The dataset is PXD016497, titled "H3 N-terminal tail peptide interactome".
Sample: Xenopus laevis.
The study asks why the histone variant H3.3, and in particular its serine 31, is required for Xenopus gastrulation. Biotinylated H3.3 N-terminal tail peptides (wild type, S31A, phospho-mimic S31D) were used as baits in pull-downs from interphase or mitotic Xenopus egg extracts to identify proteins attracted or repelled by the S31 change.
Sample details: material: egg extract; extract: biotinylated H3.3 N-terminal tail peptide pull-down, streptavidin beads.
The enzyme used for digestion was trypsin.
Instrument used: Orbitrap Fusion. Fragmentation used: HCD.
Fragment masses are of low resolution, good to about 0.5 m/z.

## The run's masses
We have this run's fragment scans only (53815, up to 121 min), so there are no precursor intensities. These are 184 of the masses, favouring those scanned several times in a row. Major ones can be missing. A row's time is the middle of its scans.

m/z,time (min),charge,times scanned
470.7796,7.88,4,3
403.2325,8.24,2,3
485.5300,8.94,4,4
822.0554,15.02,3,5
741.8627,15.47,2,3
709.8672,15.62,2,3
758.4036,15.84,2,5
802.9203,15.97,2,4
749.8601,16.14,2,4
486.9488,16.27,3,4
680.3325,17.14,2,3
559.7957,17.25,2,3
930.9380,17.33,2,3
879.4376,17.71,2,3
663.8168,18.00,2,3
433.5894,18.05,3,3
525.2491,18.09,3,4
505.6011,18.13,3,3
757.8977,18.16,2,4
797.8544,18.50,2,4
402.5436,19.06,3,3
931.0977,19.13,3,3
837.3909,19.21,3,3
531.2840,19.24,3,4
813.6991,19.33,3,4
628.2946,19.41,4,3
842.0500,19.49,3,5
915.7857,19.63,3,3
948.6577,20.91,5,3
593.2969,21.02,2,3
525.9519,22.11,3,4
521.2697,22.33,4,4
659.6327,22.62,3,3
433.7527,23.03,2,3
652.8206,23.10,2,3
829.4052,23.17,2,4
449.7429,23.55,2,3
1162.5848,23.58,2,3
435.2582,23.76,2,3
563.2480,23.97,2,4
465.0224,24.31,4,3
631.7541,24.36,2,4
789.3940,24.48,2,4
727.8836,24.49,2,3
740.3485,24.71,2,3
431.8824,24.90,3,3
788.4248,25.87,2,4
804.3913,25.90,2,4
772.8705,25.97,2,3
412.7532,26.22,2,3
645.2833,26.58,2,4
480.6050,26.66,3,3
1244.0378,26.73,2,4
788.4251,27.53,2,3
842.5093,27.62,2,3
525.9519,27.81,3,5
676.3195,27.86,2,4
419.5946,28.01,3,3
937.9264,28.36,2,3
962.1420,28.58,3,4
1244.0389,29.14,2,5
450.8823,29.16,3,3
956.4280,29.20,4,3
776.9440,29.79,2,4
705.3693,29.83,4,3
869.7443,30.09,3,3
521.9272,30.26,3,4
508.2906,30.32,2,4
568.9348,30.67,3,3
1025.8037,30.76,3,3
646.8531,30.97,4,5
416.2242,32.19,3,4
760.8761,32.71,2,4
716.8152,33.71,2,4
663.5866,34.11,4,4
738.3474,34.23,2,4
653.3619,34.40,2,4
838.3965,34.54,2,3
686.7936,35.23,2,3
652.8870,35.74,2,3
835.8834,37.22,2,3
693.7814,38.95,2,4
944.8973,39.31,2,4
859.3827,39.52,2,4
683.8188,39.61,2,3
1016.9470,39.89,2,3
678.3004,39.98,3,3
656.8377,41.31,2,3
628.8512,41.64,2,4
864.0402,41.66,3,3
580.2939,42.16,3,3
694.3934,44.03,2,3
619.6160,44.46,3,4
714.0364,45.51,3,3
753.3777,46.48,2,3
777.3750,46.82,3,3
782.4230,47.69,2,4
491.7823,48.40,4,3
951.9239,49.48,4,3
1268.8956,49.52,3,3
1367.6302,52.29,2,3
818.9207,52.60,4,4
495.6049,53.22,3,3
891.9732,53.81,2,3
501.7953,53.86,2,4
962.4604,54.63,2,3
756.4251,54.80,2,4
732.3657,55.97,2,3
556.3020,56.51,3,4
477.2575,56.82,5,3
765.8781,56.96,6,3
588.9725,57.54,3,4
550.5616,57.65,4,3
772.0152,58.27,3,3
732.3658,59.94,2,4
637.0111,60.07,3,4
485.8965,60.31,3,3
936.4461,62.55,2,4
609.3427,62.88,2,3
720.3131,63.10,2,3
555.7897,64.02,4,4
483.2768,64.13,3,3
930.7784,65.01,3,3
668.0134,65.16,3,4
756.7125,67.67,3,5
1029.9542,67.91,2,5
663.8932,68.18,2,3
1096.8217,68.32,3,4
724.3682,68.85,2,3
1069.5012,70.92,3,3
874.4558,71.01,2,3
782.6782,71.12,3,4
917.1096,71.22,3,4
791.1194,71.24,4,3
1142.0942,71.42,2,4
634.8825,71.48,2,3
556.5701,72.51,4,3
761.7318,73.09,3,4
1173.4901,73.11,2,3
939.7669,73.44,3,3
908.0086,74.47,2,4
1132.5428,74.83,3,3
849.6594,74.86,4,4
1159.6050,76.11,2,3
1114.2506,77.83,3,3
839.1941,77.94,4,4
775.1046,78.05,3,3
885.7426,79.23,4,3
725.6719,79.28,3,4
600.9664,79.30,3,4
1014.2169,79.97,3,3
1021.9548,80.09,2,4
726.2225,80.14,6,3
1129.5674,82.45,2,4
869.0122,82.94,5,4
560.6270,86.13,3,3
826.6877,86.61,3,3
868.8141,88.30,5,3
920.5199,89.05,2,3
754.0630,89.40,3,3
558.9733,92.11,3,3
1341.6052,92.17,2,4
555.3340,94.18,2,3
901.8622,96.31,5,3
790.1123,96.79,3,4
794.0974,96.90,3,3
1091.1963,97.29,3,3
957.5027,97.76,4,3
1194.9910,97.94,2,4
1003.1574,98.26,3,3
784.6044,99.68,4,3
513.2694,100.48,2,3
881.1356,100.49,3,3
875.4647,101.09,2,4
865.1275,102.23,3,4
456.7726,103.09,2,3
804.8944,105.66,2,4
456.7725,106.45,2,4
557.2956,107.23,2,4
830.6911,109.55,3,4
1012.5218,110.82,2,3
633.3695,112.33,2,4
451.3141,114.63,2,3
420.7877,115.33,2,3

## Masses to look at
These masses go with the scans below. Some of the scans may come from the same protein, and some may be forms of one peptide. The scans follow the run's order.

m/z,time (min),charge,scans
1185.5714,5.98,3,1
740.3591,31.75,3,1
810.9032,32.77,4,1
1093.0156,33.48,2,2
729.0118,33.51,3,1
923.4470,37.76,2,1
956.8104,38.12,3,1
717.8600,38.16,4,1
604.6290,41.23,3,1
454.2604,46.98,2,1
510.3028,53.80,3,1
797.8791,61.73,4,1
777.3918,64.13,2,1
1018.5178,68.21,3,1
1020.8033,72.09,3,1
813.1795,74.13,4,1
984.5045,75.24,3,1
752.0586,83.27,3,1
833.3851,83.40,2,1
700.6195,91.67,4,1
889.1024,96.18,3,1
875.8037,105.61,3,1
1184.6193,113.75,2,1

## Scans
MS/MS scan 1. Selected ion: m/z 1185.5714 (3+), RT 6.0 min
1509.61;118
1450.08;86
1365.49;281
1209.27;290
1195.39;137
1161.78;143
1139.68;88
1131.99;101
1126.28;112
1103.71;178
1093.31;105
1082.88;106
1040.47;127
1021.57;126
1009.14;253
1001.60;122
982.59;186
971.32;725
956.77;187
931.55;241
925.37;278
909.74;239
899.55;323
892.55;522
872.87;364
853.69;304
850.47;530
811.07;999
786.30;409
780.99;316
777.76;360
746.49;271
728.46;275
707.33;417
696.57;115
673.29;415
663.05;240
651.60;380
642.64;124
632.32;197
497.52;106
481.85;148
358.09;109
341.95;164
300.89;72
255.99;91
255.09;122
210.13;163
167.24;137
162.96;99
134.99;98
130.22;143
Best hit: unidentified

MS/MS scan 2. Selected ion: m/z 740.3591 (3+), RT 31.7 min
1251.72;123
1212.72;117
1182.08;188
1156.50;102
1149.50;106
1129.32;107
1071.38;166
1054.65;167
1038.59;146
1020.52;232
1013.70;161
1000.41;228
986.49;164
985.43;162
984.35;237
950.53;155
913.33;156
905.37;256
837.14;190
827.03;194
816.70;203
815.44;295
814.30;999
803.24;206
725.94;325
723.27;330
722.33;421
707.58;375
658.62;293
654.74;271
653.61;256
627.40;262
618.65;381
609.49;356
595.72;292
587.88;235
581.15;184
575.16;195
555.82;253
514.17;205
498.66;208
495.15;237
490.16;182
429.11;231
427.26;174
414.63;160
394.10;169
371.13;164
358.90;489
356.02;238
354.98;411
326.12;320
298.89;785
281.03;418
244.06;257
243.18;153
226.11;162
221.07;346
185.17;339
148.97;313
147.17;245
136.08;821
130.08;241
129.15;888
Best hit: YGVDKENVDKSAVGFDYQGK, probability 99%
Peaks accounted for: 147.17 is y1+; 495.15 is y4+; 814.30 is y7+; 913.33 is y8+; 984.35 is y9+; 1071.38 is y10+; 707.58 is y13++; 595.72 is y16+++; 950.53 is y17++; 221.07 is b2+; 905.37 is b8+; 1020.52 is b9+; 575.16 is b10++; 618.65 is b11++; 129.15 is y1-H2O+; 609.49 is b11-H2O++; 136.08 is immonium Y; 815.44 is y7+ 13C; 985.43 is y9+ 13C

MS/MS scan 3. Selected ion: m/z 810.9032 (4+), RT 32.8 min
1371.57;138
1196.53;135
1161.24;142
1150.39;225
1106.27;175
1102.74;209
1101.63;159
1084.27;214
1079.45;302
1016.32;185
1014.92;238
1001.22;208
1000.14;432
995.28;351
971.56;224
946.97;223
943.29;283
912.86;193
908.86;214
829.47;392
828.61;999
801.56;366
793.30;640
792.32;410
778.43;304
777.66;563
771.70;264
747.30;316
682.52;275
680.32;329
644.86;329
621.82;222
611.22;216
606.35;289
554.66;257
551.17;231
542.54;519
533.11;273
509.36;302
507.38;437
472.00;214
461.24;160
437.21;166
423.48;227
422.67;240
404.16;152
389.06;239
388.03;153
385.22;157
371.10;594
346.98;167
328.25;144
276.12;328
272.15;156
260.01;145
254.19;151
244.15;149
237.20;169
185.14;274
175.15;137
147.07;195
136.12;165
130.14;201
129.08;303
Best hit: LASMPSGGAVAAAASGGSAAPAAGGSAAPAEEKKDEK, probability 90%
Peaks accounted for: 147.07 is y1+; 276.12 is y2+; 389.06 is y6++; 680.32 is y13++; 828.61 is y17++; 943.29 is y20++; 971.56 is y21++; 1000.14 is y22++; 1079.45 is y24++; 1150.39 is y26++; 1371.57 is y32++; 946.97 is y33+++; 185.14 is b2+; 272.15 is b3+; 507.38 is b12++; 793.30 is b20++; 912.86 is b23++; 129.08 is y1-H2O+; 254.19 is b3-H2O+; 385.22 is b4-H2O+; 244.15 is a3+

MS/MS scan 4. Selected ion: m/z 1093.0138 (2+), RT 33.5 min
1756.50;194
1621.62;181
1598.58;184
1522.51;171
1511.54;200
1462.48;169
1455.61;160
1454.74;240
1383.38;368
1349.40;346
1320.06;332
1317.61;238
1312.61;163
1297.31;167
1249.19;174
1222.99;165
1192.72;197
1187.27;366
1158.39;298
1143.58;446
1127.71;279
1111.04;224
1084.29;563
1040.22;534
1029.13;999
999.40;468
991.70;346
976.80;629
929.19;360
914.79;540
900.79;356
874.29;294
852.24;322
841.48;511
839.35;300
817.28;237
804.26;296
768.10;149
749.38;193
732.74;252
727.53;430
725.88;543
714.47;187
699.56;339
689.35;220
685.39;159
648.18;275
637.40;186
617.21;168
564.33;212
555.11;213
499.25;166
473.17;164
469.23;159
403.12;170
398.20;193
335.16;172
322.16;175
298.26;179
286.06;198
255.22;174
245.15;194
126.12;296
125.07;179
Best hit: SKEIESGHMFTVNDQFTSK, probability 80% or KSEIESGHMFTVNDQFTSK, probability 15%
Peaks accounted for (best match): 335.16 is y3+; 839.35 is y7+; 1317.61 is y11+; 1454.74 is y12+; 1511.54 is y13+; 1598.58 is y14+; 999.40 is b9+; 714.47 is b7-NH3+; 1084.29 is prec-H2O++; 1455.61 is y12+ 13C

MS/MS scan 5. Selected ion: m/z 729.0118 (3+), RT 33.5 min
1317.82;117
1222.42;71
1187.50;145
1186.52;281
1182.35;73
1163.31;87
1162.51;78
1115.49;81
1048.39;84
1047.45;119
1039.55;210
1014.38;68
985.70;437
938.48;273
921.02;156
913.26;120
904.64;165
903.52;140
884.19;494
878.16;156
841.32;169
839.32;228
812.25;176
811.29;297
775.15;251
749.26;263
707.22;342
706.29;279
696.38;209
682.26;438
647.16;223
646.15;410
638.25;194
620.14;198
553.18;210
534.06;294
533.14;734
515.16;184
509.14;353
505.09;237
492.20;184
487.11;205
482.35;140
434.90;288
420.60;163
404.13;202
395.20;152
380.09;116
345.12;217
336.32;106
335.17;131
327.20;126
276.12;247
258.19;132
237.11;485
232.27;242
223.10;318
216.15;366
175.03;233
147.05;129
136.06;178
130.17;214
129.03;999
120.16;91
Best hit: SKEIESGHMFTVNDQFTSK, probability 99%
Peaks accounted for: 147.05 is y1+; 335.17 is y3+; 482.35 is y4+; 839.32 is y7+; 938.48 is y8+; 1039.55 is y9+; 1186.52 is y10+; 921.02 is y16++; 985.70 is y17++; 216.15 is b2+; 345.12 is b3+; 434.90 is b8++; 129.03 is y1-H2O+; 327.20 is b3-H2O+; 120.16 is immonium F; 1187.50 is y10+ 13C

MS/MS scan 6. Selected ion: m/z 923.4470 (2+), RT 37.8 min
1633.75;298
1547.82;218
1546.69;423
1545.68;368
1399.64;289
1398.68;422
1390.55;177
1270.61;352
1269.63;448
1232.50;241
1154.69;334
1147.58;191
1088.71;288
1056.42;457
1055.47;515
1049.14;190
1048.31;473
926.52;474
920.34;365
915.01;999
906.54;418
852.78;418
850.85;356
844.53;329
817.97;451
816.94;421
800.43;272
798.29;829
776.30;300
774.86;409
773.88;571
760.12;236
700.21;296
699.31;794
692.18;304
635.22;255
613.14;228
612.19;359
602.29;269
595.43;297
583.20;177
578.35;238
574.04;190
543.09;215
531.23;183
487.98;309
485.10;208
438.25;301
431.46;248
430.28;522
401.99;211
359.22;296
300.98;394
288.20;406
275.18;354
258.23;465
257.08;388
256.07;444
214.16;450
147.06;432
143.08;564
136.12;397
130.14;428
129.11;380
Best hit: AAASFEDVEKVSSSYQK, probability 99%
Peaks accounted for: 147.06 is y1+; 275.18 is y2+; 438.25 is y3+; 612.19 is y5+; 699.31 is y6+; 798.29 is y7+; 926.52 is y8+; 1055.47 is y9+; 1154.69 is y10+; 1269.63 is y11+; 635.22 is y11++; 1398.68 is y12+; 1545.68 is y13+; 816.94 is y14++; 143.08 is b2+; 214.16 is b3+; 692.18 is b7+; 920.34 is b9+; 1147.58 is b11+; 129.11 is y1-H2O+; 430.28 is b5-H2O+; 1390.55 is b14-H2O+; 136.12 is immonium Y; 700.21 is y6+ 13C; 1270.61 is y11+ 13C; 1399.64 is y12+ 13C; 1546.69 is y13+ 13C

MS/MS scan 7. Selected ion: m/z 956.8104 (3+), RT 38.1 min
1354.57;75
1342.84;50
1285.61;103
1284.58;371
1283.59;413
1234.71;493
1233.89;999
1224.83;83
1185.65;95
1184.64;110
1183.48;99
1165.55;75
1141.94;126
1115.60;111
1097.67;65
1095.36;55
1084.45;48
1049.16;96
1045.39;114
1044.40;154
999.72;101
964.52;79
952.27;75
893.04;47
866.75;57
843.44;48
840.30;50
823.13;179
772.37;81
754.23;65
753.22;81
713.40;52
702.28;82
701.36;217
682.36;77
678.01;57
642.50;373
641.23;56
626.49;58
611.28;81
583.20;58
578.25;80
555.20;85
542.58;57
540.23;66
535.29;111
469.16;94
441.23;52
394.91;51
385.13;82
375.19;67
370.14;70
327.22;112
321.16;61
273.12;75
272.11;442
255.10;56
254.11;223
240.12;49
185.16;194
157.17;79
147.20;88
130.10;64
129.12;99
Compared with scan 3, this peptide measures about 372.17 Da lighter. The peaks in common include scan 3's b2+, b3+ and y1+. Shifted by that mass, divided by the ion's charge: that scan's y17++ to 642.50 (y14++ here), y24++ to 893.04 (y21++ here), y33+++ to 823.13 (y30+++ here).
Best hit: LASMPSGGAVAAAASGGSAAPAAGGSAAPAEEKK, probability 90%
Peaks accounted for: 147.20 is y1+; 843.44 is y8+; 1044.40 is y11+; 1115.60 is y12+; 1283.59 is y14+; 642.50 is y14++; 1354.57 is y15+; 678.01 is y15++; 893.04 is y21++; 999.72 is y24++; 1141.94 is y28++; 1233.89 is y30++; 823.13 is y30+++; 1342.84 is y32++; 185.16 is b2+; 272.11 is b3+; 578.25 is b14++; 129.12 is y1-H2O+; 254.11 is b3-H2O+; 385.13 is b4-H2O+; 157.17 is a2+; 375.19 is a4+; 701.36 is y6+ or b8+; 772.37 is y7+ or b9+; 1049.16 is y25++ or b27++; 1045.39 is y11+ 13C; 1284.58 is y14+ 13C

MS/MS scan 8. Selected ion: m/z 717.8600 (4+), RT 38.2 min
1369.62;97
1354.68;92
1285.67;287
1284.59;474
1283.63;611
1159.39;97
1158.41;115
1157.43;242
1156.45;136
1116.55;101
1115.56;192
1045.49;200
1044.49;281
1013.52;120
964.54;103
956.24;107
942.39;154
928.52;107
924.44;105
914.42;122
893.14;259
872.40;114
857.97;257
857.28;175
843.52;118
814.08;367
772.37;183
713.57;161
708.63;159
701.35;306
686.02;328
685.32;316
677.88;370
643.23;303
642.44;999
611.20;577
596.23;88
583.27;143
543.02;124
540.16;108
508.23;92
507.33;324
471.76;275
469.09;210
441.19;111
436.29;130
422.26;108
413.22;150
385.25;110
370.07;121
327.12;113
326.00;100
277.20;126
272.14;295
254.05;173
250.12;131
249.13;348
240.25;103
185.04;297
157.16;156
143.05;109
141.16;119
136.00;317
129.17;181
Same neutral mass as scan 7, in a different charge state and at about the same time. The peaks in common include that scan's y8+, y11+, y12+, y14+, y14++, y15+, y15++ and y21++.
Best hit: LASMPSGGAVAAAASGGSAAPAAGGSAAPAEEKK, probability 90%
Peaks accounted for: 843.52 is y8+; 422.26 is y8++; 1044.49 is y11+; 1115.56 is y12+; 1283.63 is y14+; 642.44 is y14++; 1354.68 is y15+; 677.88 is y15++; 814.08 is y19++; 857.28 is y20++; 893.14 is y21++; 928.52 is y22++; 185.04 is b2+; 272.14 is b3+; 942.39 is b11+; 1013.52 is b12+; 507.33 is b12++; 254.05 is b3-H2O+; 385.25 is b4-H2O+; 924.44 is b11-H2O+; 157.16 is a2+; 914.42 is a11+; 543.02 is y19+++ or b13++; 701.35 is y6+ or b8+; 772.37 is y7+ or b9+; 1045.49 is y11+ 13C; 1116.55 is y12+ 13C; 1284.59 is y14+ 13C

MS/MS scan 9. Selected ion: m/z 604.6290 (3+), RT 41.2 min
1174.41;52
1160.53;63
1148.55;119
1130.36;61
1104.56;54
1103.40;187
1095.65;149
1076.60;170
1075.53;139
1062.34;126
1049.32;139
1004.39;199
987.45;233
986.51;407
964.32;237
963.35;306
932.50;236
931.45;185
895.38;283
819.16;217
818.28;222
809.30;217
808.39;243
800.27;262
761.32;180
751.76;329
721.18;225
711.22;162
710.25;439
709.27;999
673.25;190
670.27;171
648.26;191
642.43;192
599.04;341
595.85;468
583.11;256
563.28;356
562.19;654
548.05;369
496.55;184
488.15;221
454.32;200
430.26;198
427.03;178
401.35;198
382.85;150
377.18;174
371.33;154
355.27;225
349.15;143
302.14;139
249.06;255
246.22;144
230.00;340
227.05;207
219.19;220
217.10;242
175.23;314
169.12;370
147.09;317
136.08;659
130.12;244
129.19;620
Best hit: EDRTGTGTVSVFGMQAR, probability 98%
Peaks accounted for: 175.23 is y1+; 246.22 is y2+; 562.19 is y5+; 709.27 is y6+; 355.27 is y6++; 808.39 is y7+; 895.38 is y8+; 1095.65 is y10+; 548.05 is y10++; 818.28 is b8+; 1004.39 is b10+; 1103.40 is b11+; 488.15 is y4-NH3+; 227.05 is b2-H2O+; 800.27 is b8-H2O+; 217.10 is a2+; 710.25 is y6+ 13C; 1104.56 is b11+ 13C

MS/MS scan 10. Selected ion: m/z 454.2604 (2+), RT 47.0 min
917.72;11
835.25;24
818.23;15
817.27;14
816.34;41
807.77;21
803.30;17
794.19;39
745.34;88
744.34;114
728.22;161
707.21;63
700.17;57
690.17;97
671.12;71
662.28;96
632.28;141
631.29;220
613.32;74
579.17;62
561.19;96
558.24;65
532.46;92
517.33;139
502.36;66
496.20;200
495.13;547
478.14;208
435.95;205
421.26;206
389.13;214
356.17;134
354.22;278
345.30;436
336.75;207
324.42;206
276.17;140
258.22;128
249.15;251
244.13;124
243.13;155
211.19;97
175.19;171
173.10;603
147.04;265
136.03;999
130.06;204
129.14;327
Best hit: YLELLEK, probability 99%
Peaks accounted for: 147.04 is y1+; 276.17 is y2+; 389.13 is y3+; 502.36 is y4+; 631.29 is y5+; 744.34 is y6+; 129.14 is y1-H2O+; 613.32 is y5-H2O+; 249.15 is a2+

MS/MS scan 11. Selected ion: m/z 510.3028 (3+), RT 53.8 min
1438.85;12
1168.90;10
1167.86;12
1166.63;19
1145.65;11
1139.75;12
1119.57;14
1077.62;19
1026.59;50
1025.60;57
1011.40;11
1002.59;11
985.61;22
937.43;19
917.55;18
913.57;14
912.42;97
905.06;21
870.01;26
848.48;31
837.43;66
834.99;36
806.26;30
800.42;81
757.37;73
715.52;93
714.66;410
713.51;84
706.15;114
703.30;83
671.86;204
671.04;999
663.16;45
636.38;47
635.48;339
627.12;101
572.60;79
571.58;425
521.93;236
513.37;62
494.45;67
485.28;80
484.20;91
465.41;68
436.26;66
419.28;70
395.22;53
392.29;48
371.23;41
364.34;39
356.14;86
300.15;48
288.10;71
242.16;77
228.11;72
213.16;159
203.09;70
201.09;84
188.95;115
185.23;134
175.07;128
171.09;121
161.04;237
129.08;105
Best hit: TSAQVLIRFPIQR, probability 99%
Peaks accounted for: 175.07 is y1+; 513.37 is y4+; 465.41 is y7++; 521.93 is y8++; 571.58 is y9++; 635.48 is y10++; 671.04 is y11++; 714.66 is y12++; 188.95 is b2+; 713.51 is b7+; 912.42 is y7-NH3+; 1025.60 is y8-NH3+; 627.12 is y10-NH3++; 171.09 is b2-H2O+; 242.16 is b3-H2O+; 371.23 is b4-NH3+; 161.04 is a2+; 913.57 is y7-NH3+ 13C

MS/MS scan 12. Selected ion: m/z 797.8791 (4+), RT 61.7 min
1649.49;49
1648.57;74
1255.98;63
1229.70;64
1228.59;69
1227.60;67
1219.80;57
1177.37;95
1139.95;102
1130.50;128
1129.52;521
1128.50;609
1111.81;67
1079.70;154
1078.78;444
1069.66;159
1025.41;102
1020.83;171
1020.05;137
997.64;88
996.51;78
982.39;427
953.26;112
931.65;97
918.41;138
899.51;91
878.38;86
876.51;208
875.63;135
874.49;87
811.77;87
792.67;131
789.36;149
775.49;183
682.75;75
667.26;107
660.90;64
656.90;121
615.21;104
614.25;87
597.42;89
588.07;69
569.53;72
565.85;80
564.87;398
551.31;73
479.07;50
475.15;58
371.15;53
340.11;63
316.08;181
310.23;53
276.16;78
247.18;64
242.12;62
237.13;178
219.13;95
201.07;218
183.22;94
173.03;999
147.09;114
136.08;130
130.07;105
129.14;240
Best hit: SIDAEYYGYRDEDDGVLVPLEQEQEKK, probability 99%
Peaks accounted for: 147.09 is y1+; 789.36 is y6+; 918.41 is y7+; 1128.50 is y9+; 564.87 is y9++; 1227.60 is y10+; 614.25 is y10++; 201.07 is b2+; 316.08 is b3+; 340.11 is b6++; 667.26 is b11++; 875.63 is b15++; 173.03 is a2+; 129.14 is y1-H2O+ or y2-H2O++; 136.08 is immonium Y; 1129.52 is y9+ 13C

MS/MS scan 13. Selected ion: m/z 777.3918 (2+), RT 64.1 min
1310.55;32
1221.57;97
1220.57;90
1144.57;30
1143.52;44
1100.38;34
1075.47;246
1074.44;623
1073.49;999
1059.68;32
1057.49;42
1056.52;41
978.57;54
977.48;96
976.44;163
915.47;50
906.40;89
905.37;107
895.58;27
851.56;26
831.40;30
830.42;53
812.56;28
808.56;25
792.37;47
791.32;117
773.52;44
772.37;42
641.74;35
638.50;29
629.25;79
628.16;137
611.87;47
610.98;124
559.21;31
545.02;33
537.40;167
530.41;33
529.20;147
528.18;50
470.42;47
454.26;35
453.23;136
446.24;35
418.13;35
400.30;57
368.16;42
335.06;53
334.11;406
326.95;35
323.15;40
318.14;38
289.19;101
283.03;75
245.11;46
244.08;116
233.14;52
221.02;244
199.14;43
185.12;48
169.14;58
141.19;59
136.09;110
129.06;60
Best hit: YGLFPANYVERPQ, probability 99%
Peaks accounted for: 244.08 is y2+; 400.30 is y3+; 529.20 is y4+; 628.16 is y5+; 791.32 is y6+; 905.37 is y7+; 976.44 is y8+; 1073.49 is y9+; 537.40 is y9++; 1220.57 is y10+; 610.98 is y10++; 221.02 is b2+; 334.11 is b3+; 1310.55 is b11+; 129.06 is y1-H2O+; 1056.52 is y9-NH3+; 453.23 is a4+ or y7++; 792.37 is y6+ 13C; 977.48 is y8+ 13C; 1074.44 is y9+ 13C

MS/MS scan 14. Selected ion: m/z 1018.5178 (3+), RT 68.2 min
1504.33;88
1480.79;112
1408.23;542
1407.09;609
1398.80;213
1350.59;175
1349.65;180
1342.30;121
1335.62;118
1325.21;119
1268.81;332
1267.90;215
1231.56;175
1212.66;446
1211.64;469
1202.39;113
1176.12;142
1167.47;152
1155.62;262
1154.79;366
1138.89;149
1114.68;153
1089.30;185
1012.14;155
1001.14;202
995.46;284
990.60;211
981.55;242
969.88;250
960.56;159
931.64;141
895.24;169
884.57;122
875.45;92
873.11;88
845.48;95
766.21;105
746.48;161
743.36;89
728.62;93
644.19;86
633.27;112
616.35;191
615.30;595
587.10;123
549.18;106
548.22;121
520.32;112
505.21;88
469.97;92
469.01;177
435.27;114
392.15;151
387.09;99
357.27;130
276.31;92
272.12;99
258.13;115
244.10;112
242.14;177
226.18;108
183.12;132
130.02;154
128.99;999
Best hit: IKDYLLMEEEFIRNQEQMKPLEEK, probability 99%
Peaks accounted for: 276.31 is y2+; 615.30 is y5+; 743.36 is y6+; 1089.30 is y17++; 1154.79 is y18++; 1267.90 is y20++; 1349.65 is y21++; 1407.09 is y22++; 242.14 is b2+; 357.27 is b3+; 520.32 is b4+; 633.27 is b5+; 746.48 is b6+; 1268.81 is b20++; 1325.21 is b21++; 128.99 is y1-H2O+; 258.13 is y2-H2O+; 387.09 is y3-H2O+

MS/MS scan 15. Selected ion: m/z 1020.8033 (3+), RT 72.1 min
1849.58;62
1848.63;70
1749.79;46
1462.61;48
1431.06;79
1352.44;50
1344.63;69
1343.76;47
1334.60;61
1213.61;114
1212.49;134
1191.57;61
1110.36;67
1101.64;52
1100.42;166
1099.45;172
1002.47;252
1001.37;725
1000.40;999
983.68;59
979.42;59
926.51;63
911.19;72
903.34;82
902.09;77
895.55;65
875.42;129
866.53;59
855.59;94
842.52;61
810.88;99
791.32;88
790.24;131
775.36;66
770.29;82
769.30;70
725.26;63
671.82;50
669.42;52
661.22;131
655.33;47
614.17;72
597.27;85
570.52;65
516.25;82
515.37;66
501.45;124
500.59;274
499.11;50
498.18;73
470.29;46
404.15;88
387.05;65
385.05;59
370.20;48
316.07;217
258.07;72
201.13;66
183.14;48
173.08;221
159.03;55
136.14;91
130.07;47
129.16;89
Relative to scan 12, this peptide measures about 128.10 Da lighter. The peaks in common include that scan's b2+, b3+ and b15++. Moved by the same mass, divided by the ion's charge: scan 12's y6+ to 661.22 (y5+ here), y7+ to 790.24 (y6+ here), y9+ to 1000.40 (y8+ here), y9++ to 500.59 (y8++ here), y10+ to 1099.45 (y9+ here).
Best hit: SIDAEYYGYRDEDDGVLVPLEQEQEK, probability 99%
Peaks accounted for: 404.15 is y3+; 661.22 is y5+; 790.24 is y6+; 903.34 is y7+; 1000.40 is y8+; 500.59 is y8++; 1099.45 is y9+; 1212.49 is y10+; 1431.06 is y24++; 201.13 is b2+; 316.07 is b3+; 516.25 is b5+; 1462.61 is b12+; 875.42 is b15++; 1848.63 is b16+; 258.07 is y2-H2O+; 855.59 is y15-H2O++; 498.18 is b5-H2O+; 173.08 is a2+; 136.14 is immonium Y; 1001.37 is y8+ 13C; 1213.61 is y10+ 13C; 1849.58 is b16+ 13C

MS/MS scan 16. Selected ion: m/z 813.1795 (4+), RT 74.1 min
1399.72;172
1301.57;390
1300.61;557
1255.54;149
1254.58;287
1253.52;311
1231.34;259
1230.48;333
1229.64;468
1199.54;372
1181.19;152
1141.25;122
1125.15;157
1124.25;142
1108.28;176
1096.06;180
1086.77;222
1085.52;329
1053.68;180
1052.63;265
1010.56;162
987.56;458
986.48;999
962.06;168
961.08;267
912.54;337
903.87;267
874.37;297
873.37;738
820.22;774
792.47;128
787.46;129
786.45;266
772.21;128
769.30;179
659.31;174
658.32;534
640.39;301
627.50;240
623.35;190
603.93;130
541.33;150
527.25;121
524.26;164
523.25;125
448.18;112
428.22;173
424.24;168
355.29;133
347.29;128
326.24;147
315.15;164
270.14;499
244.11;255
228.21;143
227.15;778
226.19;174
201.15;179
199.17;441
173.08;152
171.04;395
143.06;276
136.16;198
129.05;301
Best hit: GIVVTAYSPLGSPDRPWAKPEDPSLLEEPK at M+1, probability 90%
Peaks accounted for: 244.11 is y2+; 912.54 is y8+; 1253.52 is y11+; 627.50 is y11++; 1052.63 is y18++; 1096.06 is y19++; 1181.19 is y21++; 1229.64 is y22++; 961.08 is y26+++; 171.04 is b2+; 270.14 is b3+; 541.33 is b6+; 129.05 is y1-H2O+; 226.19 is y2-H2O+; 523.25 is b6-H2O+; 143.06 is a2+; 820.22 is y22+++ or y14++; 136.16 is immonium Y; 1254.58 is y11+ 13C

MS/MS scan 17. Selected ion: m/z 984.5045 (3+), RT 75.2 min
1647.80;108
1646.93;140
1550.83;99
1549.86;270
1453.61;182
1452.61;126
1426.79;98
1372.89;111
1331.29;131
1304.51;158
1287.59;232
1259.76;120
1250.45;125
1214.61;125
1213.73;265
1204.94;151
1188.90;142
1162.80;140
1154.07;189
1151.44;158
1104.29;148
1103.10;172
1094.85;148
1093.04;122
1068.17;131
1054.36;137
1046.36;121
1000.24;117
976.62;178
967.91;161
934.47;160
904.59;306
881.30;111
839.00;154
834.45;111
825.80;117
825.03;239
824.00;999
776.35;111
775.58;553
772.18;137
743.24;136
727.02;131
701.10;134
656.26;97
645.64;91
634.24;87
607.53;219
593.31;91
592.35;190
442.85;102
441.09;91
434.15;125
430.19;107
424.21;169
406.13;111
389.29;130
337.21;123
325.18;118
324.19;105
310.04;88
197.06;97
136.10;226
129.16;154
Best hit: QSGPQSQPAPLNVPPPAAPVLGTVNDENR at M+1, probability 85% or other, probability 15%
Peaks accounted for: 324.19 is y5++; 904.59 is y8+; 1213.73 is y11+; 607.53 is y11++; 727.02 is y14++; 1549.86 is y15+; 775.58 is y15++; 1646.93 is y16+; 824.00 is y16++; 881.30 is b9+; 967.91 is b20++; 1103.10 is b23++; 1214.61 is y11+ 13C; 1550.83 is y15+ 13C; 1647.80 is y16+ 13C

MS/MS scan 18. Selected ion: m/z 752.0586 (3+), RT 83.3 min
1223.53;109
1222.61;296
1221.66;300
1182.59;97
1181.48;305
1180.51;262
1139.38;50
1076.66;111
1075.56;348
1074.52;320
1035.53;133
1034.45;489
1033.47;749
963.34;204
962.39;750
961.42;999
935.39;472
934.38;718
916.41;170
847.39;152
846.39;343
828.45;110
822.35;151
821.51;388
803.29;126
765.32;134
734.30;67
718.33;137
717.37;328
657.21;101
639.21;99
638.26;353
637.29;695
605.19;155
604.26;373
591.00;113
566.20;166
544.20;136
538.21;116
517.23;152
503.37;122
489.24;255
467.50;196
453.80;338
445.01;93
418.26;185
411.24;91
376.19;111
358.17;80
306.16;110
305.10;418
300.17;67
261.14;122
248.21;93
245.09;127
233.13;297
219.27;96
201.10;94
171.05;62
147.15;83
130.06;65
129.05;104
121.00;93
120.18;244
Best hit: VAEEHAPSIVFIDEIDAIGTK, probability 99%
Peaks accounted for: 147.15 is y1+; 248.21 is y2+; 305.10 is y3+; 418.26 is y4+; 489.24 is y5+; 245.09 is y5++; 604.26 is y6+; 717.37 is y7+; 846.39 is y8+; 961.42 is y9+; 1074.52 is y10+; 1221.66 is y11+; 171.05 is b2+; 300.17 is b3+; 566.20 is b5+; 637.29 is b6+; 734.30 is b7+; 411.24 is b8++; 934.38 is b9+; 1033.47 is b10+; 517.23 is b10++; 1180.51 is b11+; 591.00 is b11++; 129.05 is y1-H2O+; 828.45 is y8-H2O+; 803.29 is b8-H2O+; 916.41 is b9-H2O+; 538.21 is a5+ or y10++; 605.19 is y6+ 13C; 638.26 is b6+ 13C; 718.33 is y7+ 13C; 847.39 is y8+ 13C; 935.39 is b9+ 13C; 962.39 is y9+ 13C; 1034.45 is b10+ 13C

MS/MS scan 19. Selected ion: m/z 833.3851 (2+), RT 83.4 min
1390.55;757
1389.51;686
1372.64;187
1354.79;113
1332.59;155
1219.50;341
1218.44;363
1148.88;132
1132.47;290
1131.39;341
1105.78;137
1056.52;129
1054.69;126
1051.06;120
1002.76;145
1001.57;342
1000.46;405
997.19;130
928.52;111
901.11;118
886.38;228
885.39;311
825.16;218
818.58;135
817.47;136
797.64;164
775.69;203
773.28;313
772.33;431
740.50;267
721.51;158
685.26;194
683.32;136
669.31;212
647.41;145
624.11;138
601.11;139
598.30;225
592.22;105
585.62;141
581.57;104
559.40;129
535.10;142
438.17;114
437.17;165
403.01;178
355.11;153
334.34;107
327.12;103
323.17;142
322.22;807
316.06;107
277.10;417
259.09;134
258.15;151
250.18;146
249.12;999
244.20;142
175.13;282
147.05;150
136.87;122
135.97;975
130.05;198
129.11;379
Best hit: YLGNSMDLSTFDFR, probability 99%
Peaks accounted for: 175.13 is y1+; 322.22 is y2+; 437.17 is y3+; 685.26 is y5+; 772.33 is y6+; 885.39 is y7+; 1000.46 is y8+; 1131.39 is y9+; 1218.44 is y10+; 1332.59 is y11+; 1389.51 is y12+; 277.10 is b2+; 535.10 is b5+; 316.06 is b3-H2O+; 249.12 is a2+; 1132.47 is y9+ 13C; 1219.50 is y10+ 13C

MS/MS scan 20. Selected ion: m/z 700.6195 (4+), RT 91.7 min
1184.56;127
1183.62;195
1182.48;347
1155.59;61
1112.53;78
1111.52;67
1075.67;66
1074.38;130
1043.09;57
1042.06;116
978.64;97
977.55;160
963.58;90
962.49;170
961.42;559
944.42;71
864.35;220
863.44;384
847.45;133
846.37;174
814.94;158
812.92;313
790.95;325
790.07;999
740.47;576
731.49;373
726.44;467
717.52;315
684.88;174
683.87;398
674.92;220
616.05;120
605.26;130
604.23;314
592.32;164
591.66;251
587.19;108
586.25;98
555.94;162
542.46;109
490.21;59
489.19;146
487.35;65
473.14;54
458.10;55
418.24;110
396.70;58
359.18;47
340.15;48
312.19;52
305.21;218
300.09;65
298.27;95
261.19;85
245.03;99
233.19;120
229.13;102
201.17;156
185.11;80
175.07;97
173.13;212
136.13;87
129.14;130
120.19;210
Compared with scan 18, this peptide measures about 545.29 Da heavier. The peaks in common include scan 18's y3+, y4+, y5+, y5++, y6+, y8+, y9+ and y10+. Shifted by that mass, divided by the ion's charge: that scan's b5+ to 1111.52 (b9+ here), b6+ to 1182.48 (b10+ here), b8++ to 683.87 (b12++ here), b10++ to 790.07 (b14++ here), b11++ to 863.44 (b15++ here).
Best hit: ELFRVAEEHAPSIVFIDEIDAIGTK, probability 99%
Peaks accounted for: 305.21 is y3+; 418.24 is y4+; 489.19 is y5+; 245.03 is y5++; 604.23 is y6+; 846.37 is y8+; 961.42 is y9+; 1074.38 is y10+; 717.52 is y13++; 1111.52 is b9+; 1182.48 is b10+; 591.66 is b10++; 683.87 is b12++; 740.47 is b13++; 790.07 is b14++; 863.44 is b15++; 977.55 is b17++; 1042.06 is b18++; 586.25 is y6-H2O+; 587.19 is y6-NH3+; 944.42 is y9-NH3+; 674.92 is b12-H2O++; 731.49 is b13-H2O++; 490.21 is y5+ 13C; 605.26 is y6+ 13C; 962.49 is y9+ 13C; 1183.62 is b10+ 13C

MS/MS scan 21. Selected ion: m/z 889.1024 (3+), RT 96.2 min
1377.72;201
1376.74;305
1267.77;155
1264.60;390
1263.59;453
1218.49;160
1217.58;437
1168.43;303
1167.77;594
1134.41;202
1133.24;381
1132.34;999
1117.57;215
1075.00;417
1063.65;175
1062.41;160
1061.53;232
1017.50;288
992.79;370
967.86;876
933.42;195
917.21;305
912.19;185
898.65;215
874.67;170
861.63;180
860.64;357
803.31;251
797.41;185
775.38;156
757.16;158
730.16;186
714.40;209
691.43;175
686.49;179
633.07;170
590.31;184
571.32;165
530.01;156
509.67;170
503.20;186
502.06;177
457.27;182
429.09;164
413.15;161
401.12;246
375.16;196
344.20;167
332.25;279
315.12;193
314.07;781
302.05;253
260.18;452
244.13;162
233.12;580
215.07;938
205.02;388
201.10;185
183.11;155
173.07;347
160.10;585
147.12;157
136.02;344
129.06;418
Best hit: MTVADDVTLDDLIMAKDDLSGADIK, probability 99%
Peaks accounted for: 147.12 is y1+; 260.18 is y2+; 503.20 is y5+; 590.31 is y6+; 933.42 is y9+; 1263.59 is y12+; 1376.74 is y13+; 860.64 is y16++; 917.21 is y17++; 967.86 is y18++; 1017.50 is y19++; 1075.00 is y20++; 1132.34 is y21++; 1167.77 is y22++; 1217.58 is y23++; 1267.77 is y24++; 233.12 is b2+; 332.25 is b3+; 129.06 is y1-H2O+; 215.07 is b2-H2O+; 714.40 is b7-H2O+; 205.02 is a2+; 375.16 is y3+ or a4+; 803.31 is y15++ or b15++; 1061.53 is y10+ or b10+; 1264.60 is y12+ 13C; 1377.72 is y13+ 13C

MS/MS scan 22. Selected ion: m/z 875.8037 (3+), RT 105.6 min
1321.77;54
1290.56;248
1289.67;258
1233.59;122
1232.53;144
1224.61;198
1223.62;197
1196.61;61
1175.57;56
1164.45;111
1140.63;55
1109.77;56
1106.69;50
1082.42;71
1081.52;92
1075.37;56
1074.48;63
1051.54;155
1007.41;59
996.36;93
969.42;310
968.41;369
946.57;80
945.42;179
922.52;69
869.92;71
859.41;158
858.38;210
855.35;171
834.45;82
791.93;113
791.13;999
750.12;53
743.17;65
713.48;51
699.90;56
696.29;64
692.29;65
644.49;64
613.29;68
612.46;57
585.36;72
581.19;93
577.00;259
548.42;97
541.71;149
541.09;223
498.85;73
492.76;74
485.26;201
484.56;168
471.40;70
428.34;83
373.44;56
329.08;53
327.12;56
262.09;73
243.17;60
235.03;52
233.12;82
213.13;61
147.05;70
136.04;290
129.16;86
Best hit: MRYVAAYLLAALGGTESPTIADLTK, probability 99%
Peaks accounted for: 147.05 is y1+; 858.38 is y8+; 945.42 is y9+; 1074.48 is y10+; 1175.57 is y11+; 1232.53 is y12+; 1289.67 is y13+; 692.29 is b6+; 855.35 is b7+; 428.34 is b7++; 968.41 is b8+; 1081.52 is b9+; 541.09 is b9++; 577.00 is b10++; 1223.62 is b11+; 612.46 is b11++; 136.04 is immonium Y; 946.57 is y9+ 13C; 1082.42 is b9+ 13C; 1233.59 is y12+ 13C; 1290.56 is y13+ 13C

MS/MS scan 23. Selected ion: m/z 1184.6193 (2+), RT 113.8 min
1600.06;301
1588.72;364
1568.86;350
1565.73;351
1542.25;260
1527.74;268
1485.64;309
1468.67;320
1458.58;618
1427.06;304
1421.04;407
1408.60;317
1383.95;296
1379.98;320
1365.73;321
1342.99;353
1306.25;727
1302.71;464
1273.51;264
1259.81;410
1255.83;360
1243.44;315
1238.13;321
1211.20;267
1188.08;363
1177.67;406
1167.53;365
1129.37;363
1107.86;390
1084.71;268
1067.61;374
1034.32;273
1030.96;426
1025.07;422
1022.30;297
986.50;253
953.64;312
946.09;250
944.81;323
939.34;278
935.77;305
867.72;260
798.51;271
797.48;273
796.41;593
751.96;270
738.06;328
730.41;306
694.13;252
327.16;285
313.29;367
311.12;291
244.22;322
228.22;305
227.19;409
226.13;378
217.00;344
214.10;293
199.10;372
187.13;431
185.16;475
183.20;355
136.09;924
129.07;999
Best hit: none found

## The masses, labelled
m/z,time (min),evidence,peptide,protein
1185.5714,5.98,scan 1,unlabelled,-
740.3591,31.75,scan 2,YGVDKENVDKSAVGFDYQGK,cttn.S
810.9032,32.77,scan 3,LASMPSGGAVAAAASGGSAAPAAGGSAAPAEEKKDEK,rplp2.L
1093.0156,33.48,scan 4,SKEIESGHMFTVNDQFTSK (uncertain),"cul3a (or a close relative), if the peptide is right"
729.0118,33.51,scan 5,SKEIESGHMFTVNDQFTSK,cul3a (or a close relative)
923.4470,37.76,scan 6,AAASFEDVEKVSSSYQK,cttn.S
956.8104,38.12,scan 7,LASMPSGGAVAAAASGGSAAPAAGGSAAPAEEKK,rplp2.L
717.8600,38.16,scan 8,LASMPSGGAVAAAASGGSAAPAAGGSAAPAEEKK,rplp2.L
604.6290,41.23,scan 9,EDRTGTGTVSVFGMQAR,tyms.L
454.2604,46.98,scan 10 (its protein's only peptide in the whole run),YLELLEK,cluh.L (rests on one peptide)
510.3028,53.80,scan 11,TSAQVLIRFPIQR,akr1b1.S
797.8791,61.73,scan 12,SIDAEYYGYRDEDDGVLVPLEQEQEKK,isy1.L
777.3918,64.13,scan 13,YGLFPANYVERPQ,a variant or close relative of cttn.S
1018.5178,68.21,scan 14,IKDYLLMEEEFIRNQEQMKPLEEK,26S proteasome regulatory subunit 4 (A0A974C7R6)
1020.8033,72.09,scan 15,SIDAEYYGYRDEDDGVLVPLEQEQEK,isy1.L
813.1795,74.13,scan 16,GIVVTAYSPLGSPDRPWAKPEDPSLLEEPK at M+1,a variant or close relative of akr1b1.S
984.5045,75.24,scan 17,QSGPQSQPAPLNVPPPAAPVLGTVNDENR at M+1,lsm14b-b
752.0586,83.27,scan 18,VAEEHAPSIVFIDEIDAIGTK,26S proteasome regulatory subunit 4 (A0A974C7R6)
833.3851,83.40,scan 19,YLGNSMDLSTFDFR,mbd3.S
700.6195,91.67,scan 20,ELFRVAEEHAPSIVFIDEIDAIGTK,26S proteasome regulatory subunit 4 (A0A974C7R6)
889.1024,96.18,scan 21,MTVADDVTLDDLIMAKDDLSGADIK,a variant or close relative of 26S proteasome regulatory subunit 4 (A0A974C7R6)
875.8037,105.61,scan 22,MRYVAAYLLAALGGTESPTIADLTK,rplp2.L
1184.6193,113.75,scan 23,unlabelled,-

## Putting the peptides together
- Scans 2, 6 and 13: 3 peptides of Cortactin S homeolog (cttn.S, B7ZQN6) or of its close relatives.
- Scans 3, 7, 8 and 22: 3 peptides of Large ribosomal subunit protein P2 (rplp2.L, Q0IHG1). These scans cover residues 1-25 and 62-98 of its 115 residues.
- Scans 11 and 16: 2 peptides of aldose reductase (akr1b1.S, Q6PAB5) or of its close relatives.
- Scans 12 and 15: 2 peptides of Pre-mRNA-splicing factor ISY1 homolog (isy1.L, Q6GQ78). These scans cover residues 154-180 of its 284 residues.
- Scans 14, 18, 20 and 21: 4 peptides of 26S proteasome regulatory subunit 4 (XELAEV_18039531mg, A0A974C7R6) or of its close relatives.